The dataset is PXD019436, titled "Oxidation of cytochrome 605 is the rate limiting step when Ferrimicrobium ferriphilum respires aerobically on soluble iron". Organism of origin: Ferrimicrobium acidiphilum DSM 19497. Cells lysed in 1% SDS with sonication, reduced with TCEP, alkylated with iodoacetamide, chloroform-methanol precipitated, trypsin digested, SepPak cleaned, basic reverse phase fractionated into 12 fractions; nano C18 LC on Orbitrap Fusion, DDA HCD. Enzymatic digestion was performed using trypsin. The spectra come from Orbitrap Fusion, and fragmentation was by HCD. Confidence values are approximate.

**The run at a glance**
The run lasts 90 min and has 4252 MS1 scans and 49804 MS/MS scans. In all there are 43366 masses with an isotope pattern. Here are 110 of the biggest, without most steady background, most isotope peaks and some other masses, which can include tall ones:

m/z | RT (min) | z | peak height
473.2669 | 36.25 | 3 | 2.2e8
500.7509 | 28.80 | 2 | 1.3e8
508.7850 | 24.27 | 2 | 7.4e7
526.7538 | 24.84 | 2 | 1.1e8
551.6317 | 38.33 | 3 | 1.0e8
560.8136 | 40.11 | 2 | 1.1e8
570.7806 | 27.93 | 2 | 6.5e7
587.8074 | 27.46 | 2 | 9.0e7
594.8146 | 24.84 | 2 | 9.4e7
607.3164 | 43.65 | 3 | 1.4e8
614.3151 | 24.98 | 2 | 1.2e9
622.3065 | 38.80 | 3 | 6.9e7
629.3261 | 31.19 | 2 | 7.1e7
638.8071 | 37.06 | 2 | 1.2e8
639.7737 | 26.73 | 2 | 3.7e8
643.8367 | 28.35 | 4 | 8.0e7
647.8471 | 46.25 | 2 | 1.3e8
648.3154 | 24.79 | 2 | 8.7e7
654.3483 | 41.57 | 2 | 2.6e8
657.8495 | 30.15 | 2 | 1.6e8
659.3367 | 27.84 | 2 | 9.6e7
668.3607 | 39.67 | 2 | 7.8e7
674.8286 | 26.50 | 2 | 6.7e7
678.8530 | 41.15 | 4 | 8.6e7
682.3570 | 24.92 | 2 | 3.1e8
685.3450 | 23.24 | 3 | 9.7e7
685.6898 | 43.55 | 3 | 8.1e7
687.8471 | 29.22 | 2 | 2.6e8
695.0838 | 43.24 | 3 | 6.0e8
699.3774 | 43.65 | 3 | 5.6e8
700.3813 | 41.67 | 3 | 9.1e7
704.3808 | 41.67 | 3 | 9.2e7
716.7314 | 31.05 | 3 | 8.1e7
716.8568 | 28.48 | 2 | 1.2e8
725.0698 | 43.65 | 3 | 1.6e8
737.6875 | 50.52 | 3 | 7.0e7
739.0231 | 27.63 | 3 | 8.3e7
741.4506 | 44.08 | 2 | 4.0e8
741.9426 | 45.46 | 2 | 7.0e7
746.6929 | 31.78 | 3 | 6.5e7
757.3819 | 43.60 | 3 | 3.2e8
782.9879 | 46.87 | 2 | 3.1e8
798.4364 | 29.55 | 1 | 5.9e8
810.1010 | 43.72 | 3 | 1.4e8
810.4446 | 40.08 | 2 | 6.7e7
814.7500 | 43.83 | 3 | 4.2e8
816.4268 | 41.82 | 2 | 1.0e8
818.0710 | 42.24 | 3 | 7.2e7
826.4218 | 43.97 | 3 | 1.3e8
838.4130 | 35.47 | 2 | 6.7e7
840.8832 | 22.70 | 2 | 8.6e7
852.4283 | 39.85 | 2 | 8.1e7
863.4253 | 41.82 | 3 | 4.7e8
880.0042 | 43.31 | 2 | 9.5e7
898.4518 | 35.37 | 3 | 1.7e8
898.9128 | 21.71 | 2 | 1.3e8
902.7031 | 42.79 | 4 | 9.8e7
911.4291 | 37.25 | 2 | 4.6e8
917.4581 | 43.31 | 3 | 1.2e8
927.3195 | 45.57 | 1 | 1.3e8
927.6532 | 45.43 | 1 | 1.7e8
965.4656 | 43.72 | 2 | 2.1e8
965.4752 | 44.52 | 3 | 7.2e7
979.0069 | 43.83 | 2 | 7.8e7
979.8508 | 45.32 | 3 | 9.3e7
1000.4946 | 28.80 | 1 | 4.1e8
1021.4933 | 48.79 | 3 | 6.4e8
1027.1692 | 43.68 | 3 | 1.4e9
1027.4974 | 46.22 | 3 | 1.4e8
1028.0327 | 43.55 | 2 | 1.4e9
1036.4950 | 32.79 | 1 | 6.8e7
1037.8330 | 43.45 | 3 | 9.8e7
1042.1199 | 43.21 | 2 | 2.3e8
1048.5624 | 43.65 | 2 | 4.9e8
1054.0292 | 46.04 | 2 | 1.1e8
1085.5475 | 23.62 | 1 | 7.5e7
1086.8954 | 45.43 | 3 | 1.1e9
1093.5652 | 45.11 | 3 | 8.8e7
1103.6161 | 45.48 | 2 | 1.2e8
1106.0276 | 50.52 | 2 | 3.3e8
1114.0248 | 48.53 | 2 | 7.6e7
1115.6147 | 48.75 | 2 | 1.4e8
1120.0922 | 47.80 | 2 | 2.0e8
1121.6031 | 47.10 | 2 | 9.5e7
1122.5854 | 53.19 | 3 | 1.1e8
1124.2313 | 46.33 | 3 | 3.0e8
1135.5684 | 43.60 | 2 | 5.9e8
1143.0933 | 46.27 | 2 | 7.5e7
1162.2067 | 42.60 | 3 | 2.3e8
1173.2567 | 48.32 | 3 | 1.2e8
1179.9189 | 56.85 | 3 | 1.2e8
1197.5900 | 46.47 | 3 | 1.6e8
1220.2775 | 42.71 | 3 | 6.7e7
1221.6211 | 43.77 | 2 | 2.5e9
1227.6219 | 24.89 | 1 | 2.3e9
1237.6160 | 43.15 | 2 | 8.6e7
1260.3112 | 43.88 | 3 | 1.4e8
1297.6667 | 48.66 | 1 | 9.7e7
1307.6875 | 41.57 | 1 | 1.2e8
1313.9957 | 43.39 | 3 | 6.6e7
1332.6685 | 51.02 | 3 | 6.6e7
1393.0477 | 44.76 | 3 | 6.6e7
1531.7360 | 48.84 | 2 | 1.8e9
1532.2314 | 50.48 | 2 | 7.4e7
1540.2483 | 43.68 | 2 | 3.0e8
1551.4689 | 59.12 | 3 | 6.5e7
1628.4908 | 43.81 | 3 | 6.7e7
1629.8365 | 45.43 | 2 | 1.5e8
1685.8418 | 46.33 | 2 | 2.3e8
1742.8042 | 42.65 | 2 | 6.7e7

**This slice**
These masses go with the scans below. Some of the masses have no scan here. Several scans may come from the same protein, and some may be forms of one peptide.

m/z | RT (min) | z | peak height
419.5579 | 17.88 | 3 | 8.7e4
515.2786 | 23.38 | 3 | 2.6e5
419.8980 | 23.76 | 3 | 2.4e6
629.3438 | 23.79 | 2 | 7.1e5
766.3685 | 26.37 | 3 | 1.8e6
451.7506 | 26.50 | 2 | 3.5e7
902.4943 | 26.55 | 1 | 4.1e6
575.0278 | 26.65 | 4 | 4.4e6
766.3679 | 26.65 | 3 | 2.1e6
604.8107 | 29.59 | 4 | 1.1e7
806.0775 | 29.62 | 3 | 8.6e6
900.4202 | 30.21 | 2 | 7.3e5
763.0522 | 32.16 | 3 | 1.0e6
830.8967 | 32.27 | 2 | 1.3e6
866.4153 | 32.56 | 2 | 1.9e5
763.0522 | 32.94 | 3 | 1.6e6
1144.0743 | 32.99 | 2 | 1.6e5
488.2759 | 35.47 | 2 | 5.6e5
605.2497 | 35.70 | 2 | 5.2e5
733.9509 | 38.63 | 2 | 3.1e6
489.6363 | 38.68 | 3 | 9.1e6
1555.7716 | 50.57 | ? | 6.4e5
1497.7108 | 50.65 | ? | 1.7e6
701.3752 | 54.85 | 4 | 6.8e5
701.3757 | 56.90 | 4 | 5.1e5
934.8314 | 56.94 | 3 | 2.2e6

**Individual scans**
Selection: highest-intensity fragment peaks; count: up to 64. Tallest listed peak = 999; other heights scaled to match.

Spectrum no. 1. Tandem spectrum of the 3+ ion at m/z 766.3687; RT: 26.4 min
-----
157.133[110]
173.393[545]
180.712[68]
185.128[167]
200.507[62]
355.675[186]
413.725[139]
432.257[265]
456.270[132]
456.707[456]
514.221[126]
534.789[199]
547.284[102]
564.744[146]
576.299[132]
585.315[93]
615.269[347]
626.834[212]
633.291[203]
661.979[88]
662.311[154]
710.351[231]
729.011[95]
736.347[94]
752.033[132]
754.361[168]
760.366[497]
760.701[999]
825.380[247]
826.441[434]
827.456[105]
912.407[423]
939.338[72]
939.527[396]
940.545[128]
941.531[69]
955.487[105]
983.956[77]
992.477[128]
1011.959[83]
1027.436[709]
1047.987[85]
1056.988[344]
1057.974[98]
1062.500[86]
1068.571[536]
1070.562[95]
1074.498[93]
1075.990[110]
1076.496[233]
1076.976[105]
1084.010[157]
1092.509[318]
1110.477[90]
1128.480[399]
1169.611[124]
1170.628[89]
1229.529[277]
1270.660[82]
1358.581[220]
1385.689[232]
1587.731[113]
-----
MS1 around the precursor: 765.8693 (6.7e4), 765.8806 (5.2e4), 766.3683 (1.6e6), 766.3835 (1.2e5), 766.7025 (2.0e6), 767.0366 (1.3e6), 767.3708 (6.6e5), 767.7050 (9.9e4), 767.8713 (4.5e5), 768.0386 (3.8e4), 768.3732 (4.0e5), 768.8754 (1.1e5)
What each peak is: 157.13 = a2 | 185.13 = b2 | 355.68 = y5(2+) | 413.73 = b7(2+) | 432.26 = y3 | 456.71 = y7(2+) | 514.22 = y8(2+) | 534.79 = b9(2+) | 547.28 = y4 | 564.74 = y9(2+) | 576.30 = b10-18(2+) | 585.32 = b10(2+) | 615.27 = y10(2+) | 626.83 = b11-18(2+) | 661.98 = y16(3+) | 662.31 = y16(3+) isotope | 710.35 = y5 | 760.37 = p-18(3+) | 760.70 = p-17(3+) | 825.38 = y6 | 826.44 = b7 | 912.41 = y7 | 939.53 = b8 | 983.96 = y16-17(2+) | 992.48 = y16(2+) | 1027.44 = y8 | 1047.99 = y17-18(2+) | 1056.99 = y17(2+) | 1068.57 = b9 | 1075.99 = b18(2+) | 1076.50 = b18(2+) isotope | 1092.51 = y18(2+) | 1110.48 = y9-18 | 1128.48 = y9 | 1169.61 = b10 | 1229.53 = y10 | 1270.66 = b11 | 1358.58 = y11 | 1385.69 = b12
Sequence: IAQ(+0.98)IRNEIETTDSDYDREK (highly likely) or IAQIRN(+0.98)EIETTDSDYDREK (less likely)
Localization is not certain.
Protein: Chaperonin GroEL (groL2, A0A0D8FWT3)

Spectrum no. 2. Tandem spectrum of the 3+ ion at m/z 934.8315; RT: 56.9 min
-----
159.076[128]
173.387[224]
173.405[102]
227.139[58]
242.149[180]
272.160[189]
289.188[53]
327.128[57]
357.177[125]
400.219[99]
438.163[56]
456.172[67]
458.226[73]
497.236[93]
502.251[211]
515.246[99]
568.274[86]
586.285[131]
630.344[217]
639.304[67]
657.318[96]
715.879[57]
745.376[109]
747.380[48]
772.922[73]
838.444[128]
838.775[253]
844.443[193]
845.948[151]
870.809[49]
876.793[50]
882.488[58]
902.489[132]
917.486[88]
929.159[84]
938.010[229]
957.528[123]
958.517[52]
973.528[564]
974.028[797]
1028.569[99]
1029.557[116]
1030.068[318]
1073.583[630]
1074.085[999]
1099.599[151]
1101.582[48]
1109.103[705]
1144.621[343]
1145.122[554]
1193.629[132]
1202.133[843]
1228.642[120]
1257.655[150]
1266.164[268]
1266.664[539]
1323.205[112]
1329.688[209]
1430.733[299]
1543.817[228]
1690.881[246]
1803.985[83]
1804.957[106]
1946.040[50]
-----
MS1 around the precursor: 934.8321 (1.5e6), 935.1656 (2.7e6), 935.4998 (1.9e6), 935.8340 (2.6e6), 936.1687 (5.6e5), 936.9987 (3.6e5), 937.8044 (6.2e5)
What each peak is: 159.08 = b2 | 242.15 = int(LQ) | 272.16 = b3 | 357.18 = int(LQN(+0.98)) | 400.22 = b4 | 497.24 = b5-18 | 502.25 = y4 | 515.25 = b5 | 568.27 = b6-18 | 586.29 = b6 | 630.34 = y5 | 639.30 = b7-18 | 657.32 = b7 | 715.88 = y13(2+) | 745.38 = y6 | 844.44 = y7 | 845.95 = y15(2+) | 902.49 = y16(2+) | 929.16 = p-17(3+) | 938.01 = y17(2+) | 957.53 = y8 | 973.53 = y18(2+) | 974.03 = y18(2+) isotope | 1028.57 = y9 | 1030.07 = y19(2+) | 1073.58 = y20(2+) | 1074.09 = y20(2+) isotope | 1099.60 = y10 | 1109.10 = y21(2+) | 1144.62 = y22(2+) | 1145.12 = y22(2+) isotope | 1193.63 = y23-17(2+) | 1202.13 = y23(2+) | 1228.64 = y11 | 1257.66 = y24-17(2+) | 1266.16 = y24(2+) | 1266.66 = y24(2+) isotope | 1329.69 = y12 | 1430.73 = y13 | 1543.82 = y14 | 1690.88 = y15 | 1803.99 = y16 | 1946.04 = y18
Sequence: SALQN(+0.98)AASIAALFLTTEAAIVDKPEEK (almost certain)
Protein: Chaperonin GroEL (groL2, A0A0D8FWT3)

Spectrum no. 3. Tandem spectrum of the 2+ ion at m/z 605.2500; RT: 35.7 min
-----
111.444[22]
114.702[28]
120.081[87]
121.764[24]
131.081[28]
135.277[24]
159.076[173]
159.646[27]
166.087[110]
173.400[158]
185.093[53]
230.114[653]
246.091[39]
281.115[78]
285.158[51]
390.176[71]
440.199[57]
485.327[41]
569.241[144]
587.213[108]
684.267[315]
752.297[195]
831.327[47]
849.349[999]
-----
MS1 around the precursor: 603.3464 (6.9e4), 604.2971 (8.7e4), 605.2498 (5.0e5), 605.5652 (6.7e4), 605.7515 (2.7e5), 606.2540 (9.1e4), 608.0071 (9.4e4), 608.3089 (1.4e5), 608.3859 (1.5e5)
What each peak is: 120.08 = Imm-F | 131.08 = a2 | 159.08 = b2 | 166.09 = y1 | 230.11 = b3 | 246.09 = int(GGM) | 281.12 = y2 | 440.20 = b5-18 | 569.24 = int(PPGGME) | 587.21 = int(PGGMED) | 752.30 = y7 | 831.33 = y8-18 | 849.35 = y8
Sequence: SAAMPPGGMEDF (almost certain)
Protein: Chaperonin GroEL (groL2, A0A0D8FWT3)

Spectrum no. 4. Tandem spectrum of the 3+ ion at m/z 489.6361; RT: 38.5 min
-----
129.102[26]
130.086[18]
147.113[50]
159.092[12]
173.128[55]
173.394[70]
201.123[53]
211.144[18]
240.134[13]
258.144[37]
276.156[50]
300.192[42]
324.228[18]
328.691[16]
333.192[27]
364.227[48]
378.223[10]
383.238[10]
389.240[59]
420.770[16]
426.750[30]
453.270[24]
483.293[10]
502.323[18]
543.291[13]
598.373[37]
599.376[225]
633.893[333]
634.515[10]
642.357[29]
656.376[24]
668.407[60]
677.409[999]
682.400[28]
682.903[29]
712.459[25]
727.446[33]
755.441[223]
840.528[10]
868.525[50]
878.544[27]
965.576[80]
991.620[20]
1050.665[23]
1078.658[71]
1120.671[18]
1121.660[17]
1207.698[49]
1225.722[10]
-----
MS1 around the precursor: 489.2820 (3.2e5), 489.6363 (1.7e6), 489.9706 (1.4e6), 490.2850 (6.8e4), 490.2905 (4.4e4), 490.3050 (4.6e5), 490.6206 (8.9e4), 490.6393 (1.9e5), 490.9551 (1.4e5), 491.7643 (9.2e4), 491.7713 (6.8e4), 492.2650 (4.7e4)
What each peak is: 129.10 = y1-18 | 130.09 = y1-17 | 147.11 = y1 | 173.13 = a2 | 201.12 = b2 | 211.14 = int(LP) | 258.14 = y2-18 | 276.16 = y2 | 300.19 = y5(2+) | 324.23 = int(LPL) | 328.69 = b6(2+) | 378.22 = b7(2+) | 389.24 = y3 | 453.27 = int(PLLE) | 483.29 = b9(2+) | 502.32 = y4 | 598.37 = y10(2+) | 599.38 = y5 | 633.89 = y11(2+) | 656.38 = b6 | 668.41 = y12-18(2+) | 677.41 = y12(2+) | 712.46 = y6 | 727.45 = a7 | 755.44 = b7 | 840.53 = a8 | 868.53 = b8 | 965.58 = b9 | 1050.67 = a10 | 1078.66 = b10
Sequence: ISAIRDVLPLLEK (almost certain)
Protein: Chaperonin GroEL (groL2, A0A0D8FWT3)

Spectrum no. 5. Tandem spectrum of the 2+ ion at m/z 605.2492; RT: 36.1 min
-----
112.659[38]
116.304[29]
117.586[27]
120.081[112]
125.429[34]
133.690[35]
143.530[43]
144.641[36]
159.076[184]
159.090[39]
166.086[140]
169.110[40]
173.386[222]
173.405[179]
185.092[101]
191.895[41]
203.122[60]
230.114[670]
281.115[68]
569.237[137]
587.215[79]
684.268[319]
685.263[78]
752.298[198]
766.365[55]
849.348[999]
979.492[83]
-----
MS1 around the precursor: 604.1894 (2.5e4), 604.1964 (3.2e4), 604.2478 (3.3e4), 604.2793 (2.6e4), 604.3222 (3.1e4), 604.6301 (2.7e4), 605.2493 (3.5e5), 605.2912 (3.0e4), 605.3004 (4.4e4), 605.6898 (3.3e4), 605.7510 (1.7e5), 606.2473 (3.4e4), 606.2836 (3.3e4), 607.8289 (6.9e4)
The same precursor as scan 3 and at about the same time. Recurring here: that scan's b2, b3, y1, y2, y7 and y8.
What each peak is: 120.08 = Imm-F | 159.08 = b2 | 166.09 = y1 | 230.11 = b3 | 281.12 = y2 | 569.24 = int(PPGGME) | 587.22 = int(PGGMED) | 752.30 = y7 | 849.35 = y8
Sequence: SAAMPPGGMEDF (almost certain)
Protein: Chaperonin GroEL (groL2, A0A0D8FWT3)

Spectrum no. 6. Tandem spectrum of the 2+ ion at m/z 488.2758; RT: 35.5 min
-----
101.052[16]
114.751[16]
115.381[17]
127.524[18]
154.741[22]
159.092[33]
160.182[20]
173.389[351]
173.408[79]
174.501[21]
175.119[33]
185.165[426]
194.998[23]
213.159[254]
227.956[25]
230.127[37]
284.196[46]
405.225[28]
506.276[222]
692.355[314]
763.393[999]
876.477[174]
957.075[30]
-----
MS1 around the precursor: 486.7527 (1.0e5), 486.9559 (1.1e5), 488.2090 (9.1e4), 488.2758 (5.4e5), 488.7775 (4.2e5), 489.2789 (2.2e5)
What each peak is: 159.09 = Imm-W | 175.12 = y1 | 185.17 = a2 | 213.16 = b2 | 284.20 = b3 | 405.23 = y3 | 506.28 = y4 | 692.36 = y5 | 763.39 = y6 | 876.48 = y7
Sequence: VLAWTMVR (almost certain)
Protein: Chaperonin GroEL (groL2, A0A0D8FWT3)

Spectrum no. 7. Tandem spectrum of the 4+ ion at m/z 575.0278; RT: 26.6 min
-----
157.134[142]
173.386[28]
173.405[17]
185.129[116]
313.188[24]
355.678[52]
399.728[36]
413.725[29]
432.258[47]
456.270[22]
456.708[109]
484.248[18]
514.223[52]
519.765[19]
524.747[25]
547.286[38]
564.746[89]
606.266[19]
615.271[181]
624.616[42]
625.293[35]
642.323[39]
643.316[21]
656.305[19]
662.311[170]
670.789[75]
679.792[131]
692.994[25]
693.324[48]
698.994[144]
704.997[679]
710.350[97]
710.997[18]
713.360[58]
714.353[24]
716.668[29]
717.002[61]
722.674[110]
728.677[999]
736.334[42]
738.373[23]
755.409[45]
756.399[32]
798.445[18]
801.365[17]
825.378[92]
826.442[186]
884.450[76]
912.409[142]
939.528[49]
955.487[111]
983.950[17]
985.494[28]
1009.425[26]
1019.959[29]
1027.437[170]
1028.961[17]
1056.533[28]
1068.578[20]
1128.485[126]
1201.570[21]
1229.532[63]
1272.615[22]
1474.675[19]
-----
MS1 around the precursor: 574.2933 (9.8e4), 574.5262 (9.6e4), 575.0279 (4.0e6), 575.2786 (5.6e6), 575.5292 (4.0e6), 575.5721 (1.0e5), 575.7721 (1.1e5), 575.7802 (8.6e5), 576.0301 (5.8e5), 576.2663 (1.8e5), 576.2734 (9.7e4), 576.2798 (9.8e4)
Same neutral mass as scan 1, at another charge and at about the same time. A modification may sit on another residue here, which would move the fragments between the two sites. Recurring here: scan 1's y7, y7(2+), y8, y8(2+), y9, y9(2+), y10 and y10(2+).
What each peak is: 157.13 = a2 | 185.13 = b2 | 313.19 = b3 | 355.68 = y5(2+) | 413.73 = b7(2+) | 432.26 = y3 | 456.71 = y7(2+) | 514.22 = y8(2+) | 547.29 = y4 | 564.75 = y9(2+) | 606.27 = y10-18(2+) | 615.27 = y10(2+) | 624.62 = y15(3+) | 662.31 = y16(3+) | 670.79 = y11-18(2+) | 679.79 = y11(2+) | 693.32 = y5-17 | 705.00 = y17(3+) | 710.35 = y5 | 728.68 = y18(3+) | 736.33 = y12(2+) | 798.45 = a7 | 825.38 = y6 | 826.44 = b7 | 912.41 = y7 | 939.53 = b8 | 983.95 = y16-18(2+) | 1009.43 = y8-18 | 1027.44 = y8 | 1068.58 = b9 | 1128.49 = y9 | 1229.53 = y10
Sequence: IAQIRN(+0.98)EIETTDSDYDREK (more likely than not) or IAQ(+0.98)IRNEIETTDSDYDREK (less likely)
Localization is not certain.
Protein: Chaperonin GroEL (groL2, A0A0D8FWT3)

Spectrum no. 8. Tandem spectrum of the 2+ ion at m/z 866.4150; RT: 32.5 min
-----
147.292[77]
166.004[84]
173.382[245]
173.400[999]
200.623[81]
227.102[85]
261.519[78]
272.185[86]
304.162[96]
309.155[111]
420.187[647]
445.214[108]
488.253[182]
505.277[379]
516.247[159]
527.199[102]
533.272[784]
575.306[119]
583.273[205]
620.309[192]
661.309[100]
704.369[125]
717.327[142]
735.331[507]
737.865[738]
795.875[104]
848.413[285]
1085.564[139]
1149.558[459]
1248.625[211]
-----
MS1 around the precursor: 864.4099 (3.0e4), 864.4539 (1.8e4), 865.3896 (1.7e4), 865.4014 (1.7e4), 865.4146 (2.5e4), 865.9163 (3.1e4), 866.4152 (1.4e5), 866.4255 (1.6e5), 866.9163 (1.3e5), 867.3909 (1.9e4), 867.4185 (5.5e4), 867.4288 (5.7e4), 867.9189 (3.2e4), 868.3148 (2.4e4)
What each peak is: 304.16 = y2 | 583.27 = b6 | 737.87 = y13(2+) | 1085.56 = y10-64 | 1149.56 = y10 | 1248.63 = y11
Sequence: AADPEVGQM(+15.99)ISEAIER (highly likely)
Protein: Chaperonin GroEL (groL2, A0A0D8FWT3)

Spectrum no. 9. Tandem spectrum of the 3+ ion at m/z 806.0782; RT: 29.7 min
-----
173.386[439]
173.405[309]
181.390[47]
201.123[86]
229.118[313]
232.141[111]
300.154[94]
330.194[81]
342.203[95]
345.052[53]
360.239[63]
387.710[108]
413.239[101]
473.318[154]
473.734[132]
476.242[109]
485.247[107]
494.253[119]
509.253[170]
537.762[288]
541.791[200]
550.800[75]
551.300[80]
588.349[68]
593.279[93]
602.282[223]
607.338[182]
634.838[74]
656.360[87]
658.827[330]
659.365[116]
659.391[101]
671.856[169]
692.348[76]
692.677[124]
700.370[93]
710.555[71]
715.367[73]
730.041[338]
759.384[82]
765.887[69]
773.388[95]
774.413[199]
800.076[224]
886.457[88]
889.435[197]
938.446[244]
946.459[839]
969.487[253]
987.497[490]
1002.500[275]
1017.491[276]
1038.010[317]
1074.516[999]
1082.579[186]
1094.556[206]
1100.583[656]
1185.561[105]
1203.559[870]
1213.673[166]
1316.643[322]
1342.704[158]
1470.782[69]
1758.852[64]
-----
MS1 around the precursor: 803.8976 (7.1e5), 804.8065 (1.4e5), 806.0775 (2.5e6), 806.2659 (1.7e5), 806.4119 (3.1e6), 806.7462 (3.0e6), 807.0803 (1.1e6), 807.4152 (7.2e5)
What each peak is: 201.12 = a2 | 229.12 = b2 | 232.14 = y2 | 300.15 = int(IEG) | 330.19 = y6(2+) | 342.20 = b3 | 360.24 = y3 | 387.71 = y7(2+) | 413.24 = b4 | 473.32 = y4 | 473.73 = y9(2+) | 485.25 = b9-18(2+) | 494.25 = b9(2+) | 509.25 = y10(2+) | 537.76 = y11(2+) | 541.79 = b10-18(2+) | 550.80 = b10(2+) | 551.30 = b10(2+) isotope | 588.35 = y5 | 593.28 = y12-18(2+) | 602.28 = y12(2+) | 607.34 = b11(2+) | 656.36 = b6 | 658.83 = y13(2+) | 659.39 = y6 | 671.86 = b12(2+) | 692.35 = y20(3+) | 692.68 = y20(3+) isotope | 700.37 = b13(2+) | 715.37 = y14(2+) | 730.04 = y21(3+) | 765.89 = y15(2+) | 774.41 = y7 | 800.08 = p-18(3+) | 886.46 = b8 | 889.44 = y8 | 938.45 = y18(2+) | 946.46 = y9 | 969.49 = b9-18 | 987.50 = b9 | 1002.50 = y19(2+) | 1017.49 = y10 | 1038.01 = y20(2+) | 1074.52 = y11 | 1082.58 = b10-18 | 1094.56 = y21(2+) | 1100.58 = b10 | 1185.56 = y12-18 | 1203.56 = y12 | 1213.67 = b11 | 1316.64 = y13 | 1342.70 = b12 | 1470.78 = b14
Sequence: VEIAKDETTIIEGAGDDADIKGR (almost certain)
Protein: Chaperonin GroEL (groL2, A0A0D8FWT3)

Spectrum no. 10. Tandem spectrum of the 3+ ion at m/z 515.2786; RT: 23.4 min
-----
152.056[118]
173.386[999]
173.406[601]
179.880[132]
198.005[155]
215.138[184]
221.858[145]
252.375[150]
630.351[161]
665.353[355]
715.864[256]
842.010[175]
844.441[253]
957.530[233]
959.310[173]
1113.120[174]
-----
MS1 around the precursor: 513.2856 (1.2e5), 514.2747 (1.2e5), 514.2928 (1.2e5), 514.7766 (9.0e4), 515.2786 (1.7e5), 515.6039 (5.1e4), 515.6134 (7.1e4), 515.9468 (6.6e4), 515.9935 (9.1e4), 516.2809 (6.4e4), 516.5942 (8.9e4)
Against scan 2, the neutral mass is about 1258.66 Da lighter. Shared peaks include scan 2's y5, y7, y8 and y13(2+).
What each peak is: 215.14 = b2 | 630.35 = y5 | 665.35 = y12(2+) | 715.86 = y13(2+) | 844.44 = y7 | 957.53 = y8
Sequence: LTTEAAIVDKPEEK (highly likely)
Protein: Chaperonin GroEL (groL2, A0A0D8FWT3)

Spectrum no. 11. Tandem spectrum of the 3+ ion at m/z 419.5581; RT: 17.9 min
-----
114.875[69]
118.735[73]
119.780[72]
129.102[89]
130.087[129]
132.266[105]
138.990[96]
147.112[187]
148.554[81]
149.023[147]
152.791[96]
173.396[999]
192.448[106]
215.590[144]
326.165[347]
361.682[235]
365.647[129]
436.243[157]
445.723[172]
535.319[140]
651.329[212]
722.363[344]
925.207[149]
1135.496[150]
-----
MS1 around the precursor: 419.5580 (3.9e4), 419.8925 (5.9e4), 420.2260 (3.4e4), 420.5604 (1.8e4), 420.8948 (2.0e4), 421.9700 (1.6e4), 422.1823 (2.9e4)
What each peak is: 129.10 = y1-18 | 130.09 = y1-17 | 147.11 = y1 | 326.17 = b5(2+) | 361.68 = b6(2+) | 436.24 = y4 | 445.72 = b8-18(2+) | 535.32 = y5 | 651.33 = b5 | 722.36 = b6
Sequence: HRIEDAVSTTK (highly likely)
Protein: Chaperonin GroEL (groL2, A0A0D8FWT3)

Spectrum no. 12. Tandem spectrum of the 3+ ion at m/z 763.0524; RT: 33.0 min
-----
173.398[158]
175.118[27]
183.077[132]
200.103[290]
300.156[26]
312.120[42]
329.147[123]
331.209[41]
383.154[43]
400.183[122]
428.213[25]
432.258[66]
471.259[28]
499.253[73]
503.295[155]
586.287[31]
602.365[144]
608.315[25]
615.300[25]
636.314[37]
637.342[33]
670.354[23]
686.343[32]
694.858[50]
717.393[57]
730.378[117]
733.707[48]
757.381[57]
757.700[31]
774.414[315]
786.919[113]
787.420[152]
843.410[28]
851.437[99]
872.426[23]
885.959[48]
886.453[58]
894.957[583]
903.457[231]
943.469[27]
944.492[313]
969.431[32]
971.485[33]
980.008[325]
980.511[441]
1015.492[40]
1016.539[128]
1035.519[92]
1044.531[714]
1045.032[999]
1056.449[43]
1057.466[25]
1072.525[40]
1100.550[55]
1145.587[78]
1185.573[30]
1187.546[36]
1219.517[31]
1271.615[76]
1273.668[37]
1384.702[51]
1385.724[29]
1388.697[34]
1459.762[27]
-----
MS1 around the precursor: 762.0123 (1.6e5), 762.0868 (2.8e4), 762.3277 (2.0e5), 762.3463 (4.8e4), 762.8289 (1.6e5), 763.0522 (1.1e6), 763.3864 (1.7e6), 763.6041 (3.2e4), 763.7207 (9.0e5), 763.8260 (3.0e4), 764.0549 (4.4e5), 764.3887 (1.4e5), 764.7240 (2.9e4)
What each peak is: 175.12 = y1 | 183.08 = b2-17 | 200.10 = b2 | 300.16 = int(EAV) | 312.12 = b3-17 | 329.15 = b3 | 331.21 = y3 | 383.15 = b4-17 | 400.18 = b4 | 428.21 = int(QEAV) | 432.26 = y4 | 471.26 = a5 | 499.25 = b5 | 503.30 = y5 | 586.29 = b6 | 602.37 = y6 | 636.31 = b12(2+) | 637.34 = y12(2+) | 686.34 = y13-17(2+) | 694.86 = y13(2+) | 717.39 = y7 | 730.38 = y14(2+) | 757.38 = b14(2+) | 774.41 = y8 | 786.92 = y15(2+) | 787.42 = y15(2+) isotope | 843.41 = b16(2+) | 851.44 = y16(2+) | 885.96 = y17-18(2+) | 886.45 = y17-17(2+) | 894.96 = y17(2+) | 903.46 = y9 | 944.49 = y18(2+) | 971.49 = y19-17(2+) | 980.01 = y19(2+) | 980.51 = y19(2+) isotope | 1016.54 = y10 | 1035.52 = y20-18(2+) | 1044.53 = y20(2+) | 1045.03 = y20(2+) isotope | 1145.59 = y11 | 1271.62 = b12 | 1273.67 = y12 | 1384.70 = b13 | 1388.70 = y13 | 1459.76 = y14
Sequence: AQEAVSQ(+0.98)LADKQ(+0.98)LEGDVATGVR (almost certain)
Protein: Chaperonin GroEL (groL2, A0A0D8FWT3)

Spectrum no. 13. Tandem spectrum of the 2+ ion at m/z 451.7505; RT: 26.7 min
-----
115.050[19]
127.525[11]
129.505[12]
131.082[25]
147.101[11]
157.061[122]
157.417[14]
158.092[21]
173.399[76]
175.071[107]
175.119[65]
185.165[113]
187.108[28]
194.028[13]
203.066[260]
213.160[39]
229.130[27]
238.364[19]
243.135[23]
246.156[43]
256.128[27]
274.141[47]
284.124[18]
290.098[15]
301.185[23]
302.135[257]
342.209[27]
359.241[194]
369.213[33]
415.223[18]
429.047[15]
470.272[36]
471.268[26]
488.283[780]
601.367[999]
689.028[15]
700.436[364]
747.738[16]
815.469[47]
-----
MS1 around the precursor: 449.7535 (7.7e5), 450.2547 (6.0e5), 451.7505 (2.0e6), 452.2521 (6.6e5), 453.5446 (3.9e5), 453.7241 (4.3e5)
What each peak is: 158.09 = y1-17 | 175.07 = a2 | 175.12 = y1 | 185.17 = int(VI-28) | 203.07 = b2 | 213.16 = int(VI) | 229.13 = y2-17 | 243.14 = int(IE) | 246.16 = y2 | 274.14 = a3 | 284.12 = b3-18 | 301.19 = y5(2+) | 302.14 = b3 | 359.24 = y3 | 415.22 = b4 | 470.27 = y4-18 | 488.28 = y4 | 601.37 = y5 | 700.44 = y6 | 815.47 = y7
Sequence: SDVIEIAR (almost certain)
Protein: Putative dihydroneopterin aldolase (folB, A0A0D8FUL9)

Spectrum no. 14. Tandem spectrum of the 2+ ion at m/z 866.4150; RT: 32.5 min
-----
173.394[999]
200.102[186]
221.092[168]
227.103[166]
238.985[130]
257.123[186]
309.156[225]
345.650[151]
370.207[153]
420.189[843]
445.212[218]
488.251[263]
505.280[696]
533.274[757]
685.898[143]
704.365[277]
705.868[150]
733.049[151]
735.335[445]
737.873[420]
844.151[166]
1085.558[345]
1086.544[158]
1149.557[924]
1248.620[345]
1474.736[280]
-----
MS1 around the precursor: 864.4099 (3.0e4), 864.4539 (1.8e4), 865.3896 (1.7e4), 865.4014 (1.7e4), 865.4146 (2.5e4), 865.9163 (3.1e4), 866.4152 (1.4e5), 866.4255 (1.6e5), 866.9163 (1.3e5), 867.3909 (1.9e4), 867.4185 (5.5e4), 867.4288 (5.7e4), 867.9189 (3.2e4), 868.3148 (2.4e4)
What each peak is: 704.37 = y6 | 705.87 = y13-64(2+) | 737.87 = y13(2+) | 1149.56 = y10 | 1474.74 = y13
Sequence: AADPEVGQM(+15.99)ISEAIER (highly likely)
Protein: Chaperonin GroEL (groL2, A0A0D8FWT3)

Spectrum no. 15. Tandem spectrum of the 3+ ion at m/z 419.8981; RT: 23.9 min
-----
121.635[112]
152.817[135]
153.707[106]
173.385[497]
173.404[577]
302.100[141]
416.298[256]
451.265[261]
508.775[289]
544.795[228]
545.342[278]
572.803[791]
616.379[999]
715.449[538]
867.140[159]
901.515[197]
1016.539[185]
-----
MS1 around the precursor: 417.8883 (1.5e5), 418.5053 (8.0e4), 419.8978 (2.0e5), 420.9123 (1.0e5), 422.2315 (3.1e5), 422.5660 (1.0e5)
What each peak is: 302.10 = int(EGD) | 508.78 = y10(2+) | 545.34 = y5 | 616.38 = y6 | 715.45 = y7 | 1016.54 = y10
Sequence: QLEGDVATGVRL (highly likely)
Protein: Chaperonin GroEL (groL2, A0A0D8FWT3)

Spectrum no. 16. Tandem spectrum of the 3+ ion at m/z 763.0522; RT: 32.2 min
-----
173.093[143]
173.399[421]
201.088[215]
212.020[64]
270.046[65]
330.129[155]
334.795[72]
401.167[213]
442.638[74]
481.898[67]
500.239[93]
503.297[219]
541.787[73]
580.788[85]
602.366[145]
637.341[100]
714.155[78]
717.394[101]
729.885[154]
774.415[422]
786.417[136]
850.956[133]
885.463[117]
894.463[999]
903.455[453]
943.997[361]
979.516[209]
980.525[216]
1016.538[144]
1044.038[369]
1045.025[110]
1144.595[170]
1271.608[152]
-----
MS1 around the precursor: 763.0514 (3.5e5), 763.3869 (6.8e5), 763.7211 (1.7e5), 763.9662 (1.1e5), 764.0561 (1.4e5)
Same precursor as scan 12. A modification may sit on another residue here, which would move the fragments between the two sites. The peaks in common include that scan's b12, y5, y6, y7, y8, y9 and y10.
What each peak is: 173.09 = a2 | 201.09 = b2 | 330.13 = b3 | 401.17 = b4 | 500.24 = b5 | 503.30 = y5 | 602.37 = y6 | 717.39 = y7 | 729.89 = y14(2+) | 774.42 = y8 | 786.42 = y15(2+) | 850.96 = y16(2+) | 885.46 = y17-18(2+) | 894.46 = y17(2+) | 903.46 = y9 | 944.00 = y18(2+) | 979.52 = y19(2+) | 1016.54 = y10 | 1044.04 = y20(2+) | 1144.60 = y11 | 1271.61 = b12
Sequence: AQ(+0.98)EAVSQ(+0.98)LADKQLEGDVATGVR (highly likely)
Protein: Chaperonin GroEL (groL2, A0A0D8FWT3)

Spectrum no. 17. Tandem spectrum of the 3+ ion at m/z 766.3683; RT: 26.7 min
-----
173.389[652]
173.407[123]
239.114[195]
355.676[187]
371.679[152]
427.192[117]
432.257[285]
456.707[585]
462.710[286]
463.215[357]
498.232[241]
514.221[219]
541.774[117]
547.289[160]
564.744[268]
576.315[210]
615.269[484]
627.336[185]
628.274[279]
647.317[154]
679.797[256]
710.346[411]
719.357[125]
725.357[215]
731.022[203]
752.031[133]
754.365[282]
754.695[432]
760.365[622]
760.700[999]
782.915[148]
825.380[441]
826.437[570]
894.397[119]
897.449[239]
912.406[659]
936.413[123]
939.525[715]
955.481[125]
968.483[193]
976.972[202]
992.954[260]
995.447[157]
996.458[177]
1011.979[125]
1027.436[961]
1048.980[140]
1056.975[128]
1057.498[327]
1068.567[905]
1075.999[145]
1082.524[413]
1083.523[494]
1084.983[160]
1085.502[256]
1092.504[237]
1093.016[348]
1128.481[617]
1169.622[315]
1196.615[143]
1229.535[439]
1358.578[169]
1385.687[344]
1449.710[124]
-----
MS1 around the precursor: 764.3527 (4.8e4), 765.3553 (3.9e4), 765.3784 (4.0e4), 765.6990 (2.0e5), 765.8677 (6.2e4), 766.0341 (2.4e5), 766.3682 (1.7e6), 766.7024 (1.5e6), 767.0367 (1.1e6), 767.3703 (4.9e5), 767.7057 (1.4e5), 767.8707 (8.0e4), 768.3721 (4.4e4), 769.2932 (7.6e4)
Same precursor as scan 1 and at about the same time. A modification may sit on another residue here, which would move the fragments between the two sites. The peaks in common include that scan's y8(2+), y9, y9(2+), y10, y10(2+), y11, y17(2+) and y18(2+).
What each peak is: 355.68 = y5(2+) | 432.26 = y3 | 456.71 = y7(2+) | 514.22 = y8(2+) | 547.29 = y4 | 564.74 = y9(2+) | 576.32 = b10-18(2+) | 615.27 = y10(2+) | 679.80 = y11(2+) | 710.35 = y5 | 760.37 = p-18(3+) | 760.70 = p-17(3+) | 825.38 = y6 | 826.44 = b7 | 894.40 = y7-18 | 912.41 = y7 | 936.41 = y15(2+) | 939.53 = b8 | 992.95 = y16(2+) | 1027.44 = y8 | 1056.98 = y17(2+) | 1068.57 = b9 | 1076.00 = b18(2+) | 1092.50 = y18(2+) | 1128.48 = y9 | 1169.62 = b10 | 1229.54 = y10 | 1358.58 = y11 | 1385.69 = b12
Sequence: IAQIRN(+0.98)EIETTDSDYDREK (highly likely)
Protein: Chaperonin GroEL (groL2, A0A0D8FWT3)

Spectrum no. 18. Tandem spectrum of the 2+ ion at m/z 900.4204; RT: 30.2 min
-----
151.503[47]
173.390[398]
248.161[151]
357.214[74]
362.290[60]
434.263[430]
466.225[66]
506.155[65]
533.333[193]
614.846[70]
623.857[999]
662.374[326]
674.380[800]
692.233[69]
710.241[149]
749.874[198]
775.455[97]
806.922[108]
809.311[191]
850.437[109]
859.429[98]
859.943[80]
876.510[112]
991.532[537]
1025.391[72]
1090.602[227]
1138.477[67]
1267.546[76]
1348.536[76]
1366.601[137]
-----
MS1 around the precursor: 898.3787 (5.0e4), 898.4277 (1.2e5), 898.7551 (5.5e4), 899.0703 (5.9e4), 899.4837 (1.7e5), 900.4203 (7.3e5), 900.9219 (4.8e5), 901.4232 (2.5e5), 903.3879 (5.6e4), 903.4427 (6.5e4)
What each peak is: 248.16 = y2 | 434.26 = y4 | 533.33 = y5 | 614.85 = y11-18(2+) | 623.86 = y11(2+) | 662.37 = y6 | 674.38 = y12(2+) | 692.23 = b6-18 | 710.24 = b6 | 749.87 = y13(2+) | 775.46 = y7 | 809.31 = b7 | 876.51 = y8 | 991.53 = y9 | 1025.39 = b9 | 1090.60 = y10 | 1138.48 = b10 | 1366.60 = b12
Sequence: DADC(+47.98)TRVDTIEVSVTK (highly likely)
Protein: Putative dihydroneopterin aldolase (folB, A0A0D8FUL9)

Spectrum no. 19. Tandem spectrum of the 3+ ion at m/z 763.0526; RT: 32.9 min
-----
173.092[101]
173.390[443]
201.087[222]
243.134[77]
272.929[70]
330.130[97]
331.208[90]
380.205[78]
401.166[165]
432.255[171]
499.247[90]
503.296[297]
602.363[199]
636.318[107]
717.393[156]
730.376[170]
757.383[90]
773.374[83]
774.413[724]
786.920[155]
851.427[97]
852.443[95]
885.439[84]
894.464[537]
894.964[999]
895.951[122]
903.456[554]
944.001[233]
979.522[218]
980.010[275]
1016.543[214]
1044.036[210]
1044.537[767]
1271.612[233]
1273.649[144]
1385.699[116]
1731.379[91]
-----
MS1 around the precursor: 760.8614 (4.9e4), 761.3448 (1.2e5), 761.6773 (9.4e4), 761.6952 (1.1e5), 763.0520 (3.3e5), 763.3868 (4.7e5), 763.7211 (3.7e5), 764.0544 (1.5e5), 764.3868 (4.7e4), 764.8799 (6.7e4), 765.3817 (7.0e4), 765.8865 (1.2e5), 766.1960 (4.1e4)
The same precursor as scan 12 and at about the same time. A modification may sit on another residue here, which would move the fragments between the two sites. Recurring here: that scan's y5, y6, y7, y8, y9, y10, y14(2+) and y15(2+).
What each peak is: 173.09 = a2 | 201.09 = b2 | 243.13 = int(Q(+0.98)L) | 330.13 = b3 | 331.21 = y3 | 401.17 = b4 | 432.26 = y4 | 503.30 = y5 | 602.36 = y6 | 636.32 = b12(2+) | 717.39 = y7 | 730.38 = y14(2+) | 757.38 = b14(2+) | 774.41 = y8 | 786.92 = y15(2+) | 885.44 = y9-18 | 894.46 = y17(2+) | 894.96 = y17(2+) isotope | 903.46 = y9 | 944.00 = y18(2+) | 979.52 = y19(2+) | 1016.54 = y10 | 1044.04 = y20(2+) | 1271.61 = b12
Sequence: AQ(+0.98)EAVSQLADKQ(+0.98)LEGDVATGVR (highly likely)
Protein: Chaperonin GroEL (groL2, A0A0D8FWT3)

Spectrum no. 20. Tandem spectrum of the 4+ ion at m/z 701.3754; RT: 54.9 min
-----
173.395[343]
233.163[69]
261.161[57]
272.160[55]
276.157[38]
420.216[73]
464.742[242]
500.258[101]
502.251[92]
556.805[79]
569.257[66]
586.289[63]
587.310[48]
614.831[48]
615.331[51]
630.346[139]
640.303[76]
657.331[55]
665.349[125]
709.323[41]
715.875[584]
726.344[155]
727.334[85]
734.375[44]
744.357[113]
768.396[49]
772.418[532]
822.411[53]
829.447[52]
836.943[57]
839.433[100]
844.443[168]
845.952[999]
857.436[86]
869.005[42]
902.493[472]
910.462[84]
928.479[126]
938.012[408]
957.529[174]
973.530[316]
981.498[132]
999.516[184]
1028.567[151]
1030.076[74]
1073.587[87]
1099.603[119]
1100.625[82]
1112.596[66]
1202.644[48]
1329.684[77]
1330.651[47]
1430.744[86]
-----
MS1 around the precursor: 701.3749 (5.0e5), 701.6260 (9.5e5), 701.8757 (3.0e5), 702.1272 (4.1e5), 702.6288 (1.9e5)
The same neutral mass as scan 2, in a different charge state, but 2 min earlier. A modification may sit on another residue here, which would move the fragments between the two sites. Recurring here: that scan's y13, y13(2+), y15(2+), y16(2+), y17(2+), y18(2+), y19(2+) and y20(2+).
What each peak is: 261.16 = int(LF) | 272.16 = b3 | 276.16 = y2 | 502.25 = y4 | 569.26 = b6-17 | 586.29 = b6 | 614.83 = y11(2+) | 615.33 = y11(2+) isotope | 630.35 = y5 | 640.30 = b7-17 | 657.33 = b7 | 665.35 = y12(2+) | 715.88 = y13(2+) | 726.34 = b8-18 | 727.33 = b8-17 | 744.36 = b8 | 772.42 = y14(2+) | 829.45 = a9 | 836.94 = y15-18(2+) | 839.43 = b9-18 | 844.44 = y7 | 845.95 = y15(2+) | 857.44 = b9 | 902.49 = y16(2+) | 910.46 = b10-18 | 928.48 = b10 | 938.01 = y17(2+) | 957.53 = y8 | 973.53 = y18(2+) | 981.50 = b11-18 | 999.52 = b11 | 1028.57 = y9 | 1030.08 = y19(2+) | 1073.59 = y20(2+) | 1099.60 = y10 | 1112.60 = b12 | 1329.68 = y12 | 1430.74 = y13
Sequence: SALQ(+0.98)NAASIAALFLTTEAAIVDKPEEK (about even) or SALQN(+0.98)AASIAALFLTTEAAIVDKPEEK (less likely)
Localization is not certain.
Protein: Chaperonin GroEL (groL2, A0A0D8FWT3)

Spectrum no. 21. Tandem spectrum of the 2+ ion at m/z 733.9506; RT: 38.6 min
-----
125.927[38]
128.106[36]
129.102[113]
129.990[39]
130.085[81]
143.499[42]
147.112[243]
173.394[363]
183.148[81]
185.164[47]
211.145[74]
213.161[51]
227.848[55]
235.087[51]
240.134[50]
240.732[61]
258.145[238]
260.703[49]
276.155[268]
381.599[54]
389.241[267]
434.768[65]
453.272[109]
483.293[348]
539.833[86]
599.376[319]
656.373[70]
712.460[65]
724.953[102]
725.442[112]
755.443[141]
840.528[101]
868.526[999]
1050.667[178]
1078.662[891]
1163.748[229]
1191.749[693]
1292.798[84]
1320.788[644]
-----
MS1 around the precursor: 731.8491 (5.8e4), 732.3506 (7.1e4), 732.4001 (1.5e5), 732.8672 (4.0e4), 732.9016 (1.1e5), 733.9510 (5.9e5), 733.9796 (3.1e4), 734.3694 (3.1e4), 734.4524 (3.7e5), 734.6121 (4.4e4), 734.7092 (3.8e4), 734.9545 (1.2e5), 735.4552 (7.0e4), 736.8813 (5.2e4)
Same neutral mass as scan 4, at another charge and at about the same time. Recurring here: scan 4's b8, b9(2+), b10, y1, y2, y3, y5 and y6.
What each peak is: 129.10 = y1-18 | 130.09 = y1-17 | 147.11 = y1 | 183.15 = int(LP-28) | 185.16 = int(VL-28) | 211.15 = int(LP) | 213.16 = int(VL) | 258.15 = y2-18 | 276.16 = y2 | 389.24 = y3 | 434.77 = b8(2+) | 453.27 = int(PLLE) | 483.29 = b9(2+) | 539.83 = b10(2+) | 599.38 = y5 | 656.37 = b6 | 712.46 = y6 | 724.95 = p-18(2+) | 725.44 = p-17(2+) | 755.44 = b7 | 840.53 = a8 | 868.53 = b8 | 1050.67 = a10 | 1078.66 = b10 | 1163.75 = a11 | 1191.75 = b11 | 1292.80 = a12 | 1320.79 = b12
Sequence: ISAIRDVLPLLEK (almost certain)
Protein: Chaperonin GroEL (groL2, A0A0D8FWT3)

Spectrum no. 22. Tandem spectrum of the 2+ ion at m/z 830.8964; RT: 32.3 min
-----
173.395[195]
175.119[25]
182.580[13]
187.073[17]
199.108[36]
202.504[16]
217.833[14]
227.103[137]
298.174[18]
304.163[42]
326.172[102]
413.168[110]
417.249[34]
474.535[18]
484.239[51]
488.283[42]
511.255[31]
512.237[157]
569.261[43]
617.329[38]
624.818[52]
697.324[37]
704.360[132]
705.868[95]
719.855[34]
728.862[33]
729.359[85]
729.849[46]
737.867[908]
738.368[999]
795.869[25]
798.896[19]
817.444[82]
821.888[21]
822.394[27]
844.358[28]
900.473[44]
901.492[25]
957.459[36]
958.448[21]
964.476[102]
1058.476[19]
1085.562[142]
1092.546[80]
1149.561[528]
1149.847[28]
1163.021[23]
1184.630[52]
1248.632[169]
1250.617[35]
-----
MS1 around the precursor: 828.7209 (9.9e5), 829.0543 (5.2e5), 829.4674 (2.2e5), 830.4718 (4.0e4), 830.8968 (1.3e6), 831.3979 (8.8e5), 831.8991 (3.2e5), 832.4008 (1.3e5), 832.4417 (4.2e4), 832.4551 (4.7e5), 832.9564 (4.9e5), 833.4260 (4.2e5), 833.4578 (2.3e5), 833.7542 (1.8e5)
Relative to scan 8, the neutral mass is about 71.04 Da lighter. Recurring here: scan 8's y2, y10, y11 and y13(2+). Shifted by that mass: scan 8's b6 to 512.24 (b5 here).
What each peak is: 175.12 = y1 | 187.07 = b2 | 199.11 = int(PE-28) | 227.10 = int(PE) | 304.16 = y2 | 326.17 = int(PEV) | 413.17 = b4 | 417.25 = y3 | 484.24 = a5 | 488.28 = y4 | 511.26 = int(PEVGQ) | 512.24 = b5 | 569.26 = b6 | 617.33 = y5 | 624.82 = y11(2+) | 697.32 = b7 | 704.36 = y6 | 705.87 = y13-64(2+) | 728.86 = y13-18(2+) | 729.36 = y13-17(2+) | 737.87 = y13(2+) | 738.37 = y13(2+) isotope | 798.90 = p-64(2+) | 817.44 = y7 | 821.89 = p-18(2+) | 822.39 = p-17(2+) | 844.36 = b8 | 964.48 = y8 | 1085.56 = y10-64 | 1092.55 = y9 | 1149.56 = y10 | 1184.63 = y11-64 | 1248.63 = y11
Sequence: ADPEVGQM(+15.99)ISEAIER (almost certain)
Protein: Chaperonin GroEL (groL2, A0A0D8FWT3)

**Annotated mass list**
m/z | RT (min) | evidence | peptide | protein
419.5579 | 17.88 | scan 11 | HRIEDAVSTTK | groL2
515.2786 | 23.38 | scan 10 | LTTEAAIVDKPEEK | groL2
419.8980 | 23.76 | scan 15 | QLEGDVATGVRL | groL2
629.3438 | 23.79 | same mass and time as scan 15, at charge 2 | QLEGDVATGVRL | groL2
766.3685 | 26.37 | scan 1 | IAQ(+0.98)IRNEIETTDSDYDREK (site uncertain) | groL2
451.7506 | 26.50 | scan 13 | SDVIEIAR | folB
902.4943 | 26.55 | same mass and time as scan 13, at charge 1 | SDVIEIAR | folB
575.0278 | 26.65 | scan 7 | IAQIRN(+0.98)EIETTDSDYDREK (site uncertain) | groL2
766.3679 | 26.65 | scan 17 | IAQIRN(+0.98)EIETTDSDYDREK | groL2
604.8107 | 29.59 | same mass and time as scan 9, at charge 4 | VEIAKDETTIIEGAGDDADIKGR | groL2
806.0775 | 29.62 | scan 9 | VEIAKDETTIIEGAGDDADIKGR | groL2
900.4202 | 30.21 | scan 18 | DADC(+47.98)TRVDTIEVSVTK | folB
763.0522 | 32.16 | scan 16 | AQ(+0.98)EAVSQ(+0.98)LADKQLEGDVATGVR | groL2
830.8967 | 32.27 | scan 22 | ADPEVGQM(+15.99)ISEAIER | groL2
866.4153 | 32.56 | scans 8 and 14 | AADPEVGQM(+15.99)ISEAIER | groL2
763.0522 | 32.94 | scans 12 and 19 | AQEAVSQ(+0.98)LADKQ(+0.98)LEGDVATGVR | groL2
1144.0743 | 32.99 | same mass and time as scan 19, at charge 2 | AQ(+0.98)EAVSQLADKQ(+0.98)LEGDVATGVR | groL2
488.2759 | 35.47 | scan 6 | VLAWTMVR | groL2
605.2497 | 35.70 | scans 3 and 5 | SAAMPPGGMEDF | groL2
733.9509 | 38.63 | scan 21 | ISAIRDVLPLLEK | groL2
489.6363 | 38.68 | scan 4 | ISAIRDVLPLLEK | groL2
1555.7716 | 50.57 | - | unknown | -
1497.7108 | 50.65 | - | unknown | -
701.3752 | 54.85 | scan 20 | SALQ(+0.98)NAASIAALFLTTEAAIVDKPEEK (site uncertain) | groL2
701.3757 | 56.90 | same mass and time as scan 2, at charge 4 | SALQN(+0.98)AASIAALFLTTEAAIVDKPEEK | groL2
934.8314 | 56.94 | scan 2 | SALQN(+0.98)AASIAALFLTTEAAIVDKPEEK | groL2

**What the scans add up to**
- Scans 1, 2, 3, 4, 5, 6, 7, 8, 9, 10, 11, 12, 14, 15, 16, 17, 19, 20, 21 and 22: 12 peptides of Chaperonin GroEL (groL2, A0A0D8FWT3). These scans cover residues 93-100, 151-166, 225-237, 321-362, 392-402, 420-442 and 503-541 of its 541 residues.
- Scans 13 and 18: 2 peptides of Putative dihydroneopterin aldolase (folB, A0A0D8FUL9). These scans cover residues 2-9 and 85-100 of its 129 residues.